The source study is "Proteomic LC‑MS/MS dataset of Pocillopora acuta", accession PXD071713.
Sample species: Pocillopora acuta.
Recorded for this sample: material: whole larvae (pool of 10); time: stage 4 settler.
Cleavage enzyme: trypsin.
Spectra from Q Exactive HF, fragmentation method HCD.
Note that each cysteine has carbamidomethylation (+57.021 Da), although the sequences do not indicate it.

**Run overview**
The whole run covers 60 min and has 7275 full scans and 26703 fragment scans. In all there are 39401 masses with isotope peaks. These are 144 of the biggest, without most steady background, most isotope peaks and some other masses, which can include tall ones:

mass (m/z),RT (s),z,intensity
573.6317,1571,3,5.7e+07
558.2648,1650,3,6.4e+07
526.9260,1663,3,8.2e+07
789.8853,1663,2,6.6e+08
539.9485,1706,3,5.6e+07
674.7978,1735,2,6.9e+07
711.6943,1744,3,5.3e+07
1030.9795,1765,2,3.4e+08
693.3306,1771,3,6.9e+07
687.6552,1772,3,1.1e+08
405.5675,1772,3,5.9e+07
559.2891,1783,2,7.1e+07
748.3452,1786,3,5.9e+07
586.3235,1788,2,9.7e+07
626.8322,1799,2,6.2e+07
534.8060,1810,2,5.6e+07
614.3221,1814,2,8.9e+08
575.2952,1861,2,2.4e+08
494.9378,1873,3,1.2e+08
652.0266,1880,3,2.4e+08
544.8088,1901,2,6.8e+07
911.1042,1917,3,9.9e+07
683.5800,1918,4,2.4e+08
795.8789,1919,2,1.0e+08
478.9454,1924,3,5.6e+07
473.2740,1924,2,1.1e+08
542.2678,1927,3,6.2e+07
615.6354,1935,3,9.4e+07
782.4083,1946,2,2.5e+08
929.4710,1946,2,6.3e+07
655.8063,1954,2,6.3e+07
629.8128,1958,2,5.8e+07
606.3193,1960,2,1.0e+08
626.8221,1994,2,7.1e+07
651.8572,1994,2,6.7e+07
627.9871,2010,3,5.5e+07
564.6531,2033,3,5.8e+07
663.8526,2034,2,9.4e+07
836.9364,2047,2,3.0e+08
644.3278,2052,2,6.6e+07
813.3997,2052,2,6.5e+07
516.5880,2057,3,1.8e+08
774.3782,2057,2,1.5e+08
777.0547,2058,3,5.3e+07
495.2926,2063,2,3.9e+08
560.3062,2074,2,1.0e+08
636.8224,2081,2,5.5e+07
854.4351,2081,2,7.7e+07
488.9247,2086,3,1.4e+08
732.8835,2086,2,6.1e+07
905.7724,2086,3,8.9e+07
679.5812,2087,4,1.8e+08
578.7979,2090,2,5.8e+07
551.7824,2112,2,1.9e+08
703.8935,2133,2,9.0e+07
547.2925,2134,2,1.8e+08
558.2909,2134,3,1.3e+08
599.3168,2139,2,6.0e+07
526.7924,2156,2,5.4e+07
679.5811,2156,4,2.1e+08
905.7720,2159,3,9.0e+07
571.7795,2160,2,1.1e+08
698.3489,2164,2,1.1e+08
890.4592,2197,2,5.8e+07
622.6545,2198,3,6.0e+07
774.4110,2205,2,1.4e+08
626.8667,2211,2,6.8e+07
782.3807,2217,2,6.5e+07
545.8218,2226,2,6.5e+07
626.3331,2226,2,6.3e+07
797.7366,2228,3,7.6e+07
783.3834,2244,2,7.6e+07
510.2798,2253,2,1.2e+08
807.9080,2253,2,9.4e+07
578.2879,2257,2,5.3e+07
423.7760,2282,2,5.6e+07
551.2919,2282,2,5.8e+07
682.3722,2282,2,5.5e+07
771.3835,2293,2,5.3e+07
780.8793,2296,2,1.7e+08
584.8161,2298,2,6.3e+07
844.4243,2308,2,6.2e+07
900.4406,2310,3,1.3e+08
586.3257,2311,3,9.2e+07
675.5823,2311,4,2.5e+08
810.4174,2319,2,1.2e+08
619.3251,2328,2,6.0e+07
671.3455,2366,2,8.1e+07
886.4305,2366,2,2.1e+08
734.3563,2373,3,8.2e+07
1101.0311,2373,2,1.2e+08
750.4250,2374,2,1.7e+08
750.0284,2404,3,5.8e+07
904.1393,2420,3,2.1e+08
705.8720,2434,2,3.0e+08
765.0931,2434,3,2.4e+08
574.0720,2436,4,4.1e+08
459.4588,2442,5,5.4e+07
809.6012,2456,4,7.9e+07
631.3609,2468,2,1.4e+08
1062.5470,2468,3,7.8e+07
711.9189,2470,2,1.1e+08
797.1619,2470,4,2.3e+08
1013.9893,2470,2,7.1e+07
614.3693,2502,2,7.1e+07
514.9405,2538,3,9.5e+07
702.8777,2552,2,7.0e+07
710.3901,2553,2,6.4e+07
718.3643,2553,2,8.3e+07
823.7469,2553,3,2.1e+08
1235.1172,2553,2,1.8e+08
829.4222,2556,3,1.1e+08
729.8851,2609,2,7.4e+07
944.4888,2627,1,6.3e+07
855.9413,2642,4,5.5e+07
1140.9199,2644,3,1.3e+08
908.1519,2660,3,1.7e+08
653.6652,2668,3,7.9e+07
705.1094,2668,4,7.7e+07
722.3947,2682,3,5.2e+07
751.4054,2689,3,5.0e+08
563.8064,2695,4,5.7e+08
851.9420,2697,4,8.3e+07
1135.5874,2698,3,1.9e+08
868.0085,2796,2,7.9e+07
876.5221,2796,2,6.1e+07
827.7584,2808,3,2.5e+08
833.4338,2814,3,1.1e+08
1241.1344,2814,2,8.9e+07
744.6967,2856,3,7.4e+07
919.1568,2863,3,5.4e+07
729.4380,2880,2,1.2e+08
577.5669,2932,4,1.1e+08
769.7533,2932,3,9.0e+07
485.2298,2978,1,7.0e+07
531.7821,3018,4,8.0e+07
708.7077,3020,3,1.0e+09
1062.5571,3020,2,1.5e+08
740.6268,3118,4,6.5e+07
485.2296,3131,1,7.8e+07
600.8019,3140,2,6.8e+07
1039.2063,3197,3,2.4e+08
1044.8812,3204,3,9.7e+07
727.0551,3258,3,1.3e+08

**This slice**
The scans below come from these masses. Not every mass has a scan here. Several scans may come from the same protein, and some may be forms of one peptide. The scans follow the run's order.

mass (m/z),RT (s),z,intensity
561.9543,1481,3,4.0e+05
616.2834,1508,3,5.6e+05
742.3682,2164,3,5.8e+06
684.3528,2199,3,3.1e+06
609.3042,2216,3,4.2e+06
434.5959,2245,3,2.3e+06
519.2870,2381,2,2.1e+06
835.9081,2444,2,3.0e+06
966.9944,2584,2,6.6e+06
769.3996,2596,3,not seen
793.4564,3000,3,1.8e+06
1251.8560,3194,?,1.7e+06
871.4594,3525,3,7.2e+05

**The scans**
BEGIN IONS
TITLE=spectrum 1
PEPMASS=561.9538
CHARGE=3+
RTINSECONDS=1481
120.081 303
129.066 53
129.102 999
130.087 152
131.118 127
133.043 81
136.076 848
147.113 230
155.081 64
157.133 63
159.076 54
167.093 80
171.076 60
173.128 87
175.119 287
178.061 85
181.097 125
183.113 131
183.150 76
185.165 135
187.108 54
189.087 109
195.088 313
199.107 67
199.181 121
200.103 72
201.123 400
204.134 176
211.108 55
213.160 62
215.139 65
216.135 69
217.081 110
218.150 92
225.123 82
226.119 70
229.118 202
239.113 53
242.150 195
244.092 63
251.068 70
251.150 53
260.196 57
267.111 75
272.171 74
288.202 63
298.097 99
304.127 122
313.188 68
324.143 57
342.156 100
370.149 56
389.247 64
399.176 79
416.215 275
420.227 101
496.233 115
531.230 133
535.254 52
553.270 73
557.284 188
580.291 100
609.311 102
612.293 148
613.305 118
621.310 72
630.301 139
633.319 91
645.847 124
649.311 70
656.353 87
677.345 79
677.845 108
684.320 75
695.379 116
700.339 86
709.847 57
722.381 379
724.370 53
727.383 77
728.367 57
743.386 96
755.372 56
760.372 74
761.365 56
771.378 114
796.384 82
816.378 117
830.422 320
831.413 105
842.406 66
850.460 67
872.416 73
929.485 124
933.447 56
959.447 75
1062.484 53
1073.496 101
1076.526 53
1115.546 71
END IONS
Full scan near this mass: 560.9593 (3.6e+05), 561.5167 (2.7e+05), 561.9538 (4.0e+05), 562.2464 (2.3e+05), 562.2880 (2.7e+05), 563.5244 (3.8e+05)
Peptide call: LQAQQDAVSLVCHSK (99%)
Source protein: 26S proteasome non-ATPase regulatory subunit 4 (pdam_00003555, A0A3M6VAZ3, Pocillopora damicornis)
Matched peaks: {"y1+ +K": 147.113, "y4+ +CHS": 531.230, "y5+ +V": 630.301, "y6+ +L": 743.386, "y7+ +S": 830.422, "y8+ +V": 929.485, "y10+ +DA": 1115.546, "b2+ +LQ": 242.150, "b3+ +A": 313.188, "b6+ +QQD": 684.320, "b7+ +A": 755.372, "y1-H2O+": 129.102, "y1-NH3+": 130.087, "y2-H2O+": 216.135, "y5-H2O+": 612.293, "y11-H2O++": 613.305, "y12-H2O++": 677.345, "b2-NH3+": 225.123, "b14-H2O++": 760.372, "imm. C(cam)": 133.043, "y12-H2O++ M+1": 677.845}

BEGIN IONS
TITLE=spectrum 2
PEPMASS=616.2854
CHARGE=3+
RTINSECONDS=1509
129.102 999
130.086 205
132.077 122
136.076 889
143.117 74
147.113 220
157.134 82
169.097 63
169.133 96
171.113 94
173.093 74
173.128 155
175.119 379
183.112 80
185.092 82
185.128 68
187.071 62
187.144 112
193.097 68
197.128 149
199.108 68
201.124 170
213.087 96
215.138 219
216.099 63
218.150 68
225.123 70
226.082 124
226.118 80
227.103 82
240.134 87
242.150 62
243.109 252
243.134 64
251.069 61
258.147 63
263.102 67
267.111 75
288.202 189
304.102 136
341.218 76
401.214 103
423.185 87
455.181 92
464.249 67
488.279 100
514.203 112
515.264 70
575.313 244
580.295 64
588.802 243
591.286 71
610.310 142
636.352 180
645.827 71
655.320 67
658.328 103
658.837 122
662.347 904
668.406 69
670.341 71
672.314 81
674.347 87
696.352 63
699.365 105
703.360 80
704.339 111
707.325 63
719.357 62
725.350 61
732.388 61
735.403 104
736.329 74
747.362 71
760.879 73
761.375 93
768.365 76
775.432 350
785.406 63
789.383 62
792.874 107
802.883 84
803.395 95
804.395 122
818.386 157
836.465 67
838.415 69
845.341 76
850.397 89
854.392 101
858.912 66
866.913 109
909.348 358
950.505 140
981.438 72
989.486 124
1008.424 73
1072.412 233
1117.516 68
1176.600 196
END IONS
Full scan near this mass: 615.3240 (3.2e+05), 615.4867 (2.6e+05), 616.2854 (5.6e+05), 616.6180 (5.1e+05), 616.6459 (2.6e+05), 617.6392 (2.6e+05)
Peptide call: M(+15.99)FDRDGNGYISSAELR (99%)
Source protein: EF-hand domain-containing protein (pdam_00003671, A0A3M6V177, Pocillopora damicornis)
Matched peaks: {"y1+ +R": 175.119, "y2+ +L": 288.202, "y4+ +AE": 488.279, "y5+ +S": 575.313, "y6+ +S": 662.347, "y7+ +I": 775.432, "y13++": 719.357, "y15++ +FD": 850.397, "b8+": 909.348, "b8++": 455.181, "b9+ +Y": 1072.412, "y14-NH3++": 768.365, "imm. Y": 136.076}

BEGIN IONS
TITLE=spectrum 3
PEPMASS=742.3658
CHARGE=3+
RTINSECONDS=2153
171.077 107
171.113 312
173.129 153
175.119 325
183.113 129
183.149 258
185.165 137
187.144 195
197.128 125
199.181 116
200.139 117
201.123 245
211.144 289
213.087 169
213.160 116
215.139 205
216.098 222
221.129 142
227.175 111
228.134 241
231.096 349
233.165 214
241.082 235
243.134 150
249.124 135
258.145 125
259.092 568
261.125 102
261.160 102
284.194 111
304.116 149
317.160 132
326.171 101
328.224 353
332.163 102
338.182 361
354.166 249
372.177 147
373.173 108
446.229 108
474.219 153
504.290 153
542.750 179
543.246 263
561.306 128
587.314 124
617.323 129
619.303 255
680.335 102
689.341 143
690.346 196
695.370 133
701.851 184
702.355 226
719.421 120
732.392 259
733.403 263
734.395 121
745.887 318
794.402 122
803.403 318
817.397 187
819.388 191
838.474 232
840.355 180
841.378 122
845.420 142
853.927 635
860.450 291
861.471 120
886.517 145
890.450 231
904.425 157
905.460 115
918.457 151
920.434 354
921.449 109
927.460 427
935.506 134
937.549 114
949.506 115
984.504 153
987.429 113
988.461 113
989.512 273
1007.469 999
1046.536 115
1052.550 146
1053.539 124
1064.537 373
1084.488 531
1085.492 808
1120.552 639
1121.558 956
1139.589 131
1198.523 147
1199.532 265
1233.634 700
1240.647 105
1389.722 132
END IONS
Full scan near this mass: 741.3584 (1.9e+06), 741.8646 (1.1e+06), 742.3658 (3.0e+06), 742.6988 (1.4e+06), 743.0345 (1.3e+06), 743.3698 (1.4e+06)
Peptide call: EELFTDTGVLLSTEEEREK (99%)
Source protein: Hypoxia up-regulated protein 1 (pdam_00001830, A0A3M6TNM7, Pocillopora damicornis)
Matched peaks: {"y4+": 561.306, "y5+ +E": 690.346, "y6+ +E": 819.388, "y7+ +T": 920.434, "y8+ +S": 1007.469, "y9+ +L": 1120.552, "y10+ +L": 1233.634, "y10++": 617.323, "y12+ +GV": 1389.722, "y12++": 695.370, "y13++ +T": 745.887, "y14++ +D": 803.403, "y15++ +T": 853.927, "y16++ +F": 927.460, "b2+ +EE": 259.092, "b3+ +L": 372.177, "y2-H2O+": 258.145, "y14-H2O++": 794.402, "y15-NH3++": 845.420, "y16-H2O++": 918.457, "b2-H2O+": 241.082, "b3-H2O+": 354.166, "a2+": 231.096, "int(DTGV)": 373.173}

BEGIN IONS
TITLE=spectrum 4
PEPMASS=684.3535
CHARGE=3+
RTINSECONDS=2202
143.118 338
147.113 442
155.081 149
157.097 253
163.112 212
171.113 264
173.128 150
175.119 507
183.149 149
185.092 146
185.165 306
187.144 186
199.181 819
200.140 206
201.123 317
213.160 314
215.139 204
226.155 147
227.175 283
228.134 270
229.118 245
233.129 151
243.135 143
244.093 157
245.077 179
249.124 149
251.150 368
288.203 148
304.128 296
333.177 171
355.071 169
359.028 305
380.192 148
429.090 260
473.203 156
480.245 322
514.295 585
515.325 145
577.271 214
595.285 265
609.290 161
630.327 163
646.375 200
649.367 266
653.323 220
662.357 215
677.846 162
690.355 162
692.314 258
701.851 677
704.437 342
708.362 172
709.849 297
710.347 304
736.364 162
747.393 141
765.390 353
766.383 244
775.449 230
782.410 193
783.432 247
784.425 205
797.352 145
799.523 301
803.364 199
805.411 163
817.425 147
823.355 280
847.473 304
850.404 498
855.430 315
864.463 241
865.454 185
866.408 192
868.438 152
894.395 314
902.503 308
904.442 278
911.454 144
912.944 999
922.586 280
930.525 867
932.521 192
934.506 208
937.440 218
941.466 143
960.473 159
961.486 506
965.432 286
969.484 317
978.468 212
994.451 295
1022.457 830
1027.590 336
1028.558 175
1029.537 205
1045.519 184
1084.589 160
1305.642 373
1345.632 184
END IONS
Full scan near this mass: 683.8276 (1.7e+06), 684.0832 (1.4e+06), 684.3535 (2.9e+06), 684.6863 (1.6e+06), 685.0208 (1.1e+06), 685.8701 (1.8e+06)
Peptide call: LLDTFRPADVSNIEFGEK (99%)
Source protein: Delta-1-pyrroline-5-carboxylate synthase (pdam_00019571, A0A3M6UG94, Pocillopora damicornis)
Matched peaks: {"y1+ +K": 147.113, "y3+ +GE": 333.177, "y4+ +F": 480.245, "y5+ +E": 609.290, "y12+": 1305.642, "y12++": 653.323, "y15++ +TFR": 855.430, "y16++ +D": 912.944, "y17++ +L": 969.484, "b2+ +LL": 227.175, "b9+": 1029.537, "y17-H2O++": 960.473, "a2+": 199.181}

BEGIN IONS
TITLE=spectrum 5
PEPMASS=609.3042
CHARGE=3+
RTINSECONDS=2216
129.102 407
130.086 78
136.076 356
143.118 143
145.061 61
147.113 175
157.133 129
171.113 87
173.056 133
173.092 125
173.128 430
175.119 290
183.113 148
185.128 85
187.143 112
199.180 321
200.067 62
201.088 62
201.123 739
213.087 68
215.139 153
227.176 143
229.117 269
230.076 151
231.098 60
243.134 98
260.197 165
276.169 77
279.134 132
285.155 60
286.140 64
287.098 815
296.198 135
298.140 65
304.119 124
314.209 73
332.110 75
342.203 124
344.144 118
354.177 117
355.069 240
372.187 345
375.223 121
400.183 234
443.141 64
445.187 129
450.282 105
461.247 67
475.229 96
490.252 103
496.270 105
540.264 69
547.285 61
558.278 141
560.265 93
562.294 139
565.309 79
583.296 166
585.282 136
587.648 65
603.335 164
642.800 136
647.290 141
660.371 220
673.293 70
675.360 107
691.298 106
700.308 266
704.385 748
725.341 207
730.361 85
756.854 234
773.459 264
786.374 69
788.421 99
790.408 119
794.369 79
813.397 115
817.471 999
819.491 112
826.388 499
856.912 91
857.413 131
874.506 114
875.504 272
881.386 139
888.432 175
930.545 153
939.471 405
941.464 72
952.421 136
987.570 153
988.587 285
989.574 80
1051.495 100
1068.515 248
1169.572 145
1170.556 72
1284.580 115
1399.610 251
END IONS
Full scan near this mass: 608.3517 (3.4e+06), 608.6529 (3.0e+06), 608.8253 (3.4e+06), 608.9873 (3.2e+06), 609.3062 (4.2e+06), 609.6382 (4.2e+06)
Peptide call: ISLLDDTELTCDFKR (99%)
Source protein: FERM domain-containing protein (pdam_00010294, A0A3M6TMN0, Pocillopora damicornis)
Matched peaks: {"y1+ +R": 175.119, "y3+ +FK": 450.282, "y4+ +D": 565.309, "y5+ +C": 725.341, "y6+ +T": 826.388, "y7+ +L": 939.471, "y8+ +E": 1068.515, "y9+ +T": 1169.572, "y9++": 585.282, "y10+ +D": 1284.580, "y10++": 642.800, "y11+ +D": 1399.610, "y11++": 700.308, "y12++ +L": 756.854, "y13++ +L": 813.397, "y14++ +S": 856.912, "b2+ +IS": 201.123, "b3+ +L": 314.209, "y8-NH3+": 1051.495, "b2-H2O+": 183.113, "b3-H2O+": 296.198, "a2+": 173.128, "int(DDT)": 332.110, "int(LLD)": 342.203, "int(LDD)": 344.144, "y14++ M+1": 857.413}
Further peaks fit a co-eluting peptide: VGFKDIIVASFSHM(+15.99)TR [z=3] - y2+ 276.169, b5+ 547.285, y4+ 560.265, y5+ 647.290, b6+ 660.371, b7+ 773.459

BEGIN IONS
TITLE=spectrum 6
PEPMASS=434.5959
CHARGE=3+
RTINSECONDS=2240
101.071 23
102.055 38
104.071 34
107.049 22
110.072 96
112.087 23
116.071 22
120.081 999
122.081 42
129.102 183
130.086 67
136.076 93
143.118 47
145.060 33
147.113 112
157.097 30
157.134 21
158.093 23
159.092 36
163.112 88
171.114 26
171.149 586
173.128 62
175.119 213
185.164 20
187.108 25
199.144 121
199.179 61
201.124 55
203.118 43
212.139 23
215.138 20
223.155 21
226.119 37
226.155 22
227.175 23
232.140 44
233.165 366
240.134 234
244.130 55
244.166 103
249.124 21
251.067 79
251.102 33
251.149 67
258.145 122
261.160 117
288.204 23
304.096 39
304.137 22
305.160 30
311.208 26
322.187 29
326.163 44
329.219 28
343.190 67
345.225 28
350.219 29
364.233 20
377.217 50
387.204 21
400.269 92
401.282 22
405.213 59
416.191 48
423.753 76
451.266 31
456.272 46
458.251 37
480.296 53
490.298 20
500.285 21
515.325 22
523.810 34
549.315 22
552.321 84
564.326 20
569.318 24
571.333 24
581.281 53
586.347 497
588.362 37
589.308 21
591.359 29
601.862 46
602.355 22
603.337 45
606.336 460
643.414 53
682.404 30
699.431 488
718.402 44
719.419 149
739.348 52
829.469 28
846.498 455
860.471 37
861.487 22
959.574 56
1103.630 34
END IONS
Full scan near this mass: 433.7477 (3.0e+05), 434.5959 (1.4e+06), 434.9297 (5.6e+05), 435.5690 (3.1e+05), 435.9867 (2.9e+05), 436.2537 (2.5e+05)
Peptide call: VVGSLFLWRPK (99%)
Source protein: Uncharacterized protein (pdam_00011490, A0A3M6TUW3, Pocillopora damicornis)
Matched peaks: {"y1+ +K": 147.113, "y2+ +P": 244.166, "y3+ +R": 400.269, "y4+ +W": 586.347, "y5+ +L": 699.431, "y5++": 350.219, "y6+ +F": 846.498, "y6++": 423.753, "y7+ +L": 959.574, "y7++": 480.296, "y8++ +S": 523.810, "y9+ +G": 1103.630, "y9++": 552.321, "y10++ +V": 601.862, "b2+ +VV": 199.144, "y1-H2O+": 129.102, "y1-NH3+": 130.086, "y2-H2O+": 226.155, "y4-NH3+": 569.318, "y5-NH3+": 682.404, "y6-NH3+": 829.469, "a2+": 171.149, "int(GS)": 145.060, "int(VG)": 157.097, "int(SL-CO)": 173.128, "int(SL)": 201.124, "int(VGS-H2O)": 226.119, "int(LF-CO)": 233.165, "int(GSL-H2O)": 240.134, "int(VGS)": 244.130, "int(GSL)": 258.145, "int(LF)": 261.160, "int(WR)": 343.190, "int(GSLF)": 405.213, "int(LWR)": 456.272, "int(FLWR)": 603.337, "imm. R-NH3": 112.087, "imm. F": 120.081, "imm. W": 159.092}

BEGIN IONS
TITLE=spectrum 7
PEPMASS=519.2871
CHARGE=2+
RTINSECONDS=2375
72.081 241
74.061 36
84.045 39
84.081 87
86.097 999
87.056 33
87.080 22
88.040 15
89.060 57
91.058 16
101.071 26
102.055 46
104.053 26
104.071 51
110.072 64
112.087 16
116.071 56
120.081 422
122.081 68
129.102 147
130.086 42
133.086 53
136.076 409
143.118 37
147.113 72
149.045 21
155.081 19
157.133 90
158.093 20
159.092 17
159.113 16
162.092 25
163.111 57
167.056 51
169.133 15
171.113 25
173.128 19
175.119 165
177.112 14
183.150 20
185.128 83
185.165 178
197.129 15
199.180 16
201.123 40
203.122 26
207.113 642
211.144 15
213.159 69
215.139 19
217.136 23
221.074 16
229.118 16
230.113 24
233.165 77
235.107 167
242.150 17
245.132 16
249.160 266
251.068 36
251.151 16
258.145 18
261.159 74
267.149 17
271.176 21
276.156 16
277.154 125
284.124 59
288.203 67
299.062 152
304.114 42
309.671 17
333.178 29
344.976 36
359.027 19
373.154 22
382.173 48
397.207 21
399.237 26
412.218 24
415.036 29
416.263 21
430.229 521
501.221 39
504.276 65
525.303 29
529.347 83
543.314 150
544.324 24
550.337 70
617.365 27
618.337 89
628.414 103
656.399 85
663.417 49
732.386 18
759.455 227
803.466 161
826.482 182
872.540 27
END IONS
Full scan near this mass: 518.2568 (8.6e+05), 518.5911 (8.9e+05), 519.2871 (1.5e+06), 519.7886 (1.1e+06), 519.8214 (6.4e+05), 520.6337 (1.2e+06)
Peptide call: SFFLLPGEK (99%)
Source protein: Major vault protein (pdam_00016924, A0A3M6UKT7, Pocillopora damicornis)
Matched peaks: {"y1+ +K": 147.113, "y2+ +E": 276.156, "y3+ +G": 333.178, "y4+ +P": 430.229, "y5+ +L": 543.314, "y6+ +L": 656.399, "y7+ +F": 803.466, "b2+ +SF": 235.107, "b3+ +F": 382.173, "y1-H2O+": 129.102, "y1-NH3+": 130.086, "y2-H2O+": 258.145, "y4-H2O+": 412.218, "y5-H2O+": 525.303, "a2+": 207.113, "int(PG)": 155.081, "int(LP-CO)": 183.150, "int(LP)": 211.144, "int(FL-CO)": 233.165, "int(FL)": 261.159, "int(PGE)": 284.124, "int(LPGE)": 397.207, "imm. E-H2O": 84.045, "imm. K-NH3": 84.081, "imm. L/I": 86.097, "imm. E": 102.055, "imm. F": 120.081}

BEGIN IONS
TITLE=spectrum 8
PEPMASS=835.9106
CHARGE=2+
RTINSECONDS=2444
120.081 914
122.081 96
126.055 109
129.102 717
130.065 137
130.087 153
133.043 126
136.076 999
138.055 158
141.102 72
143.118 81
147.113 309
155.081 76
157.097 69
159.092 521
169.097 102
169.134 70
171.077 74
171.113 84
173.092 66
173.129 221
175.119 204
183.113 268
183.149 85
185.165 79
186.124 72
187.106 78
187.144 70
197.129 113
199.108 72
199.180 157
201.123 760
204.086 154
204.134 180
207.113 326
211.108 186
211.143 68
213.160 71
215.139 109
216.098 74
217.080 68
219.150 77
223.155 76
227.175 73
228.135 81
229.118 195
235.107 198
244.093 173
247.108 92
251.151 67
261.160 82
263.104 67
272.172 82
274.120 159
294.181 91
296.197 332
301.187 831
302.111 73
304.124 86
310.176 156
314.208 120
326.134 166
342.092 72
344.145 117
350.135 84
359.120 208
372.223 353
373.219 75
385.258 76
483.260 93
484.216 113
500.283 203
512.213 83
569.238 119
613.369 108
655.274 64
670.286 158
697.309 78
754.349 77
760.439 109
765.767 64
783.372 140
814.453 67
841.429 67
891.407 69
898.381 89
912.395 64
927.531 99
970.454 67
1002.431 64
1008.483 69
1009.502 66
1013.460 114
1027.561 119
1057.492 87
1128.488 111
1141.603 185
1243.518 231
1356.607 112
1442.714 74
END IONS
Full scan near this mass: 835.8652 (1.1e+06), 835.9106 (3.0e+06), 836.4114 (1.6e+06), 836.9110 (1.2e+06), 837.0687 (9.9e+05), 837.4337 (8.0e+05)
Peptide call: ISLLDDTELTCDFK with an M+1 precursor (99%)
Source protein: FERM domain-containing protein (pdam_00010294, A0A3M6TMN0, Pocillopora damicornis)
Matched peaks: {"y1+ +K": 147.113, "y2+ +F": 294.181, "y4+ +CD": 569.238, "y5+ +T": 670.286, "y6+ +L": 783.372, "y8+ +TE": 1013.460, "y9+ +D": 1128.488, "y10+ +D": 1243.518, "y11+ +L": 1356.607, "b2+ +IS": 201.123, "b3+ +L": 314.208, "y1-H2O+": 129.102, "y1-NH3+": 130.087, "b2-H2O+": 183.113, "b3-H2O+": 296.197, "a2+": 173.129, "int(LDD)": 344.145, "imm. F": 120.081, "imm. C(cam)": 133.043}

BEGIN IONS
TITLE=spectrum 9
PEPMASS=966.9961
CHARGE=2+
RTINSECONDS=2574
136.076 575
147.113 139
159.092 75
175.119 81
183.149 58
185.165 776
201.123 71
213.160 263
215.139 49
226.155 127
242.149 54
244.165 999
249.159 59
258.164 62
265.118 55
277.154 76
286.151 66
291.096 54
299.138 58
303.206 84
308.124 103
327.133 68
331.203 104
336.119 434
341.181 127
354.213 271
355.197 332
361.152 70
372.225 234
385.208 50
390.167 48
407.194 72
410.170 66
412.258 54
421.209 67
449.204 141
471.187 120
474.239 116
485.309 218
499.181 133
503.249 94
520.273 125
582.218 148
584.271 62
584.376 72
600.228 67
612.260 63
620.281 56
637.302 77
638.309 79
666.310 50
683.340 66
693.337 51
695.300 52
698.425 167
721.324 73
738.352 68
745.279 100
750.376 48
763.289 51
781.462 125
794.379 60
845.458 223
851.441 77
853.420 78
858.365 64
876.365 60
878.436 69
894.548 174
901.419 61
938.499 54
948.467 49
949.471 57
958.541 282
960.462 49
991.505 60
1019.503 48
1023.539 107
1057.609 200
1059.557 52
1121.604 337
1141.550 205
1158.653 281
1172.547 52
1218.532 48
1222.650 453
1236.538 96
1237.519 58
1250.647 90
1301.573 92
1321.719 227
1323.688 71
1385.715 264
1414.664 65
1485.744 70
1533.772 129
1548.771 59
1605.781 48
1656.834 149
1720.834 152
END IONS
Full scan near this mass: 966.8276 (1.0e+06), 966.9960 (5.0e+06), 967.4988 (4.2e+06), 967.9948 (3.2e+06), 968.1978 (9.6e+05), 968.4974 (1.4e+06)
Peptide call: unknown

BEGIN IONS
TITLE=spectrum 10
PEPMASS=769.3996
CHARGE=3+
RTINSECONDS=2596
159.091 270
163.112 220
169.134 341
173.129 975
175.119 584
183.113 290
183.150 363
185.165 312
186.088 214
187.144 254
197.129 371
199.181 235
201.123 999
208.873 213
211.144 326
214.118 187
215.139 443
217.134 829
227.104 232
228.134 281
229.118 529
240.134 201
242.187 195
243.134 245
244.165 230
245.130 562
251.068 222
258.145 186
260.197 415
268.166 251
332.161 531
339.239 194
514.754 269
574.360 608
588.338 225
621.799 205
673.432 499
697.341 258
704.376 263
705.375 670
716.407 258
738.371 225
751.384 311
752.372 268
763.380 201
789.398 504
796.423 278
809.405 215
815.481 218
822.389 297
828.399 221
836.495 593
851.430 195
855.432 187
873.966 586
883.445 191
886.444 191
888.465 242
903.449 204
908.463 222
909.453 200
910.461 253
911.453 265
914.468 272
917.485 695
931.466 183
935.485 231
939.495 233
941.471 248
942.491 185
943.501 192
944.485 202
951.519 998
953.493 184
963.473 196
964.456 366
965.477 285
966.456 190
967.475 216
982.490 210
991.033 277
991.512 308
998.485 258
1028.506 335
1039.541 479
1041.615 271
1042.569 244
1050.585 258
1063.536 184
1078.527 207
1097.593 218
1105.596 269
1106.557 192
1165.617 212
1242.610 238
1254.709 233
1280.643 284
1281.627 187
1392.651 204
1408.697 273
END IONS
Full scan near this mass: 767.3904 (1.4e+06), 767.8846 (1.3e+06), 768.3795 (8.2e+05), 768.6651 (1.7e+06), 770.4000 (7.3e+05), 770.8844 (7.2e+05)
Peptide call: LDPFSPLKQDDVDYVTNVLK (99%)
Source protein: Peptidase S49 domain-containing protein (pdam_00024409, A0A3M6UA32, Pocillopora damicornis)
Matched peaks: {"y2+ +LK": 260.197, "y5+ +TNV": 574.360, "y6+ +V": 673.432, "y7+ +Y": 836.495, "y8+ +D": 951.519, "y9+ +V": 1050.585, "y10+ +D": 1165.617, "y11+ +D": 1280.643, "y12+ +Q": 1408.697, "y15++ +PLK": 873.966, "y16++ +S": 917.485, "y17++ +F": 991.033, "y18++ +P": 1039.541, "b2+ +LD": 229.118, "y2-H2O+": 242.187, "y16-H2O++": 908.463, "y17-NH3++": 982.490, "b17-H2O++": 965.477, "a2+": 201.123, "int(PFS)": 332.161, "int(PLK)": 339.239}

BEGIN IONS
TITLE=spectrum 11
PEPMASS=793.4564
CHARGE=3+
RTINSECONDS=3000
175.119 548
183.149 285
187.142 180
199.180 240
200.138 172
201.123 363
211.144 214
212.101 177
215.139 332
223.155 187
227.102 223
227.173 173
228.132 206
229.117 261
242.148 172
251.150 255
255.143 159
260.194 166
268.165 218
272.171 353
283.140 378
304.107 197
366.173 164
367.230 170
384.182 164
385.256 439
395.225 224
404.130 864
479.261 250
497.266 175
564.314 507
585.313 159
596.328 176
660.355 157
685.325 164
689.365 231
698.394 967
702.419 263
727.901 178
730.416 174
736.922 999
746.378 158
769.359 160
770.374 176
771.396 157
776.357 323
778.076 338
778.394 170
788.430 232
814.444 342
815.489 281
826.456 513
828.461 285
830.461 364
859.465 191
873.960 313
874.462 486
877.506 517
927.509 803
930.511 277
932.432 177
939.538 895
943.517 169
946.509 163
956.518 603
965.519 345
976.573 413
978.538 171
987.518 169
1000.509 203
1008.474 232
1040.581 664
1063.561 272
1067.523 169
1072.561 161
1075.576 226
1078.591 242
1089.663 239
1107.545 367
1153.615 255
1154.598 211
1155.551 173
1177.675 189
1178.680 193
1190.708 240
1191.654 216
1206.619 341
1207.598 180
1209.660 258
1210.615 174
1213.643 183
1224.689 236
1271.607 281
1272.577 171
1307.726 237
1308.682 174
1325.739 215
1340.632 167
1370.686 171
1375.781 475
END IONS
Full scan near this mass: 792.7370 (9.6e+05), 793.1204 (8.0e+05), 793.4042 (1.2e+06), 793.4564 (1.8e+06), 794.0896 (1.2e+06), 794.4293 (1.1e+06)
Peptide call: KEVEVVENILATIIQPNQAIR with an M+1 precursor (85%)
Source protein: Major vault protein (pdam_00016924, A0A3M6UKT7, Pocillopora damicornis)
Matched peaks: {"y1+ +R": 175.119, "y6+": 698.394, "y7+ +Q": 826.456, "y8+ +I": 939.538, "b9+": 1040.581, "b11+ +LA": 1224.689, "b12+ +T": 1325.739, "b12-H2O+": 1307.726}

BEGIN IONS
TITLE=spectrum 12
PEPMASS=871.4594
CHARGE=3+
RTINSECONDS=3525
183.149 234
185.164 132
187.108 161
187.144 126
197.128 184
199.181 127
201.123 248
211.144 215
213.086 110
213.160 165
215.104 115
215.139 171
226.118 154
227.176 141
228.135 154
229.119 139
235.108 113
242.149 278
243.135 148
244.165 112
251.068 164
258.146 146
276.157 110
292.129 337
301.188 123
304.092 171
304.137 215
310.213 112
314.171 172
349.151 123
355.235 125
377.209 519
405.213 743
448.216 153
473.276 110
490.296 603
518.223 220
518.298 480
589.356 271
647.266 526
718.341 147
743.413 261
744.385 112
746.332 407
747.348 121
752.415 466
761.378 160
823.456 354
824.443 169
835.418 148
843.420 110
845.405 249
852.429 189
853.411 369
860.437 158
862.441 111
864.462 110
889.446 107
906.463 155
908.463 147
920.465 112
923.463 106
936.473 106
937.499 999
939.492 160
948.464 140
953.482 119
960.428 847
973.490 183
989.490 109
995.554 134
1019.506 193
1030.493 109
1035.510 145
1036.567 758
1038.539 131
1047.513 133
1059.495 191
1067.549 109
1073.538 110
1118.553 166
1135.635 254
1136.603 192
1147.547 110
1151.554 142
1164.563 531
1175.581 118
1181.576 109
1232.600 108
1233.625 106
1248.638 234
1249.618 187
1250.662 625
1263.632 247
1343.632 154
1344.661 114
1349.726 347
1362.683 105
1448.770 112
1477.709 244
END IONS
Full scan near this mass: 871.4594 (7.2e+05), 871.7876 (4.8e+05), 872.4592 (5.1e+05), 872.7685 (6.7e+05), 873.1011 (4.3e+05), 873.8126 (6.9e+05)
Peptide call: IGAYLPGAYEEVVDVVNAYVLTEK (90%)
Source protein: Major vault protein (pdam_00016924, A0A3M6UKT7, Pocillopora damicornis)
Matched peaks: {"y2+ +EK": 276.157, "y3+ +T": 377.209, "y4+ +L": 490.296, "y5+ +V": 589.356, "y6+ +Y": 752.415, "y7+ +A": 823.456, "y8+ +N": 937.499, "y9+ +V": 1036.567, "y10+ +V": 1135.635, "y11+ +D": 1250.662, "y12+ +V": 1349.726, "b3+ +IGA": 242.149, "b4+ +Y": 405.213, "b5+ +L": 518.298, "b8+ +PGA": 743.413, "b9+ +Y": 906.463, "b10+ +E": 1035.510, "b11+ +E": 1164.563, "b12+ +V": 1263.632, "b13+ +V": 1362.683, "b14+ +D": 1477.709, "y2-H2O+": 258.146, "y8-NH3+": 920.465, "y11-NH3+": 1233.625, "b13-H2O+": 1344.661, "int(LP-CO)": 183.149, "int(VL-CO)": 185.164, "int(VD-CO)": 187.108, "int(LT-CO)": 187.144, "int(LT-H2O)": 197.128, "int(EV-CO)": 201.123, "int(LP)": 211.144, "int(VL)": 213.160, "int(VD)": 215.104, "int(LT)": 215.139, "int(PGA)": 226.118, "int(EV)": 229.119, "int(AY)": 235.108, "int(GAY)": 292.129, "int(VVD)": 314.171, "int(NAY)": 349.151, "int(VNAY)": 448.216, "int(PGAYE)": 518.223, "int(PGAYEE)": 647.266}

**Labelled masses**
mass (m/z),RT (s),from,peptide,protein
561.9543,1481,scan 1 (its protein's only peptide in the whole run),LQAQQDAVSLVCHSK,26S proteasome non-ATPase regulatory subunit 4 (A0A3M6VAZ3) (rests on one peptide)
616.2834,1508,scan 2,M(+15.99)FDRDGNGYISSAELR,EF-hand domain-containing protein (A0A3M6V177)
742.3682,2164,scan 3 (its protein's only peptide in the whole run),EELFTDTGVLLSTEEEREK,Hypoxia up-regulated protein 1 (A0A3M6TNM7) (rests on one peptide)
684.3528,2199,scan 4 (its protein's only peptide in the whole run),LLDTFRPADVSNIEFGEK,Delta-1-pyrroline-5-carboxylate synthase (A0A3M6UG94) (rests on one peptide)
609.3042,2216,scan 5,ISLLDDTELTCDFKR,FERM domain-containing protein (A0A3M6TMN0)
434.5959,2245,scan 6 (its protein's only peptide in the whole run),VVGSLFLWRPK,Uncharacterized protein (A0A3M6TUW3) (rests on one peptide)
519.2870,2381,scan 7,SFFLLPGEK,Major vault protein (A0A3M6UKT7)
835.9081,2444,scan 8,ISLLDDTELTCDFK with an M+1 precursor,FERM domain-containing protein (A0A3M6TMN0)
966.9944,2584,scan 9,unlabelled,-
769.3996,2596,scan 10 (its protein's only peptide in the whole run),LDPFSPLKQDDVDYVTNVLK,Peptidase S49 domain-containing protein (A0A3M6UA32) (rests on one peptide)
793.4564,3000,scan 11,KEVEVVENILATIIQPNQAIR with an M+1 precursor,Major vault protein (A0A3M6UKT7)
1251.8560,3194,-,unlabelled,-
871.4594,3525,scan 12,IGAYLPGAYEEVVDVVNAYVLTEK,Major vault protein (A0A3M6UKT7)

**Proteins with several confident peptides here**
- Scans 5 and 8: 2 peptides of FERM domain-containing protein (pdam_00010294, A0A3M6TMN0, Pocillopora damicornis). These scans cover residues 18-32 of its 497 residues.
- Scans 7, 11 and 12: 3 peptides of Major vault protein (pdam_00016924, A0A3M6UKT7, Pocillopora damicornis). These scans cover residues 164-184, 210-233 and 316-324 of its 895 residues.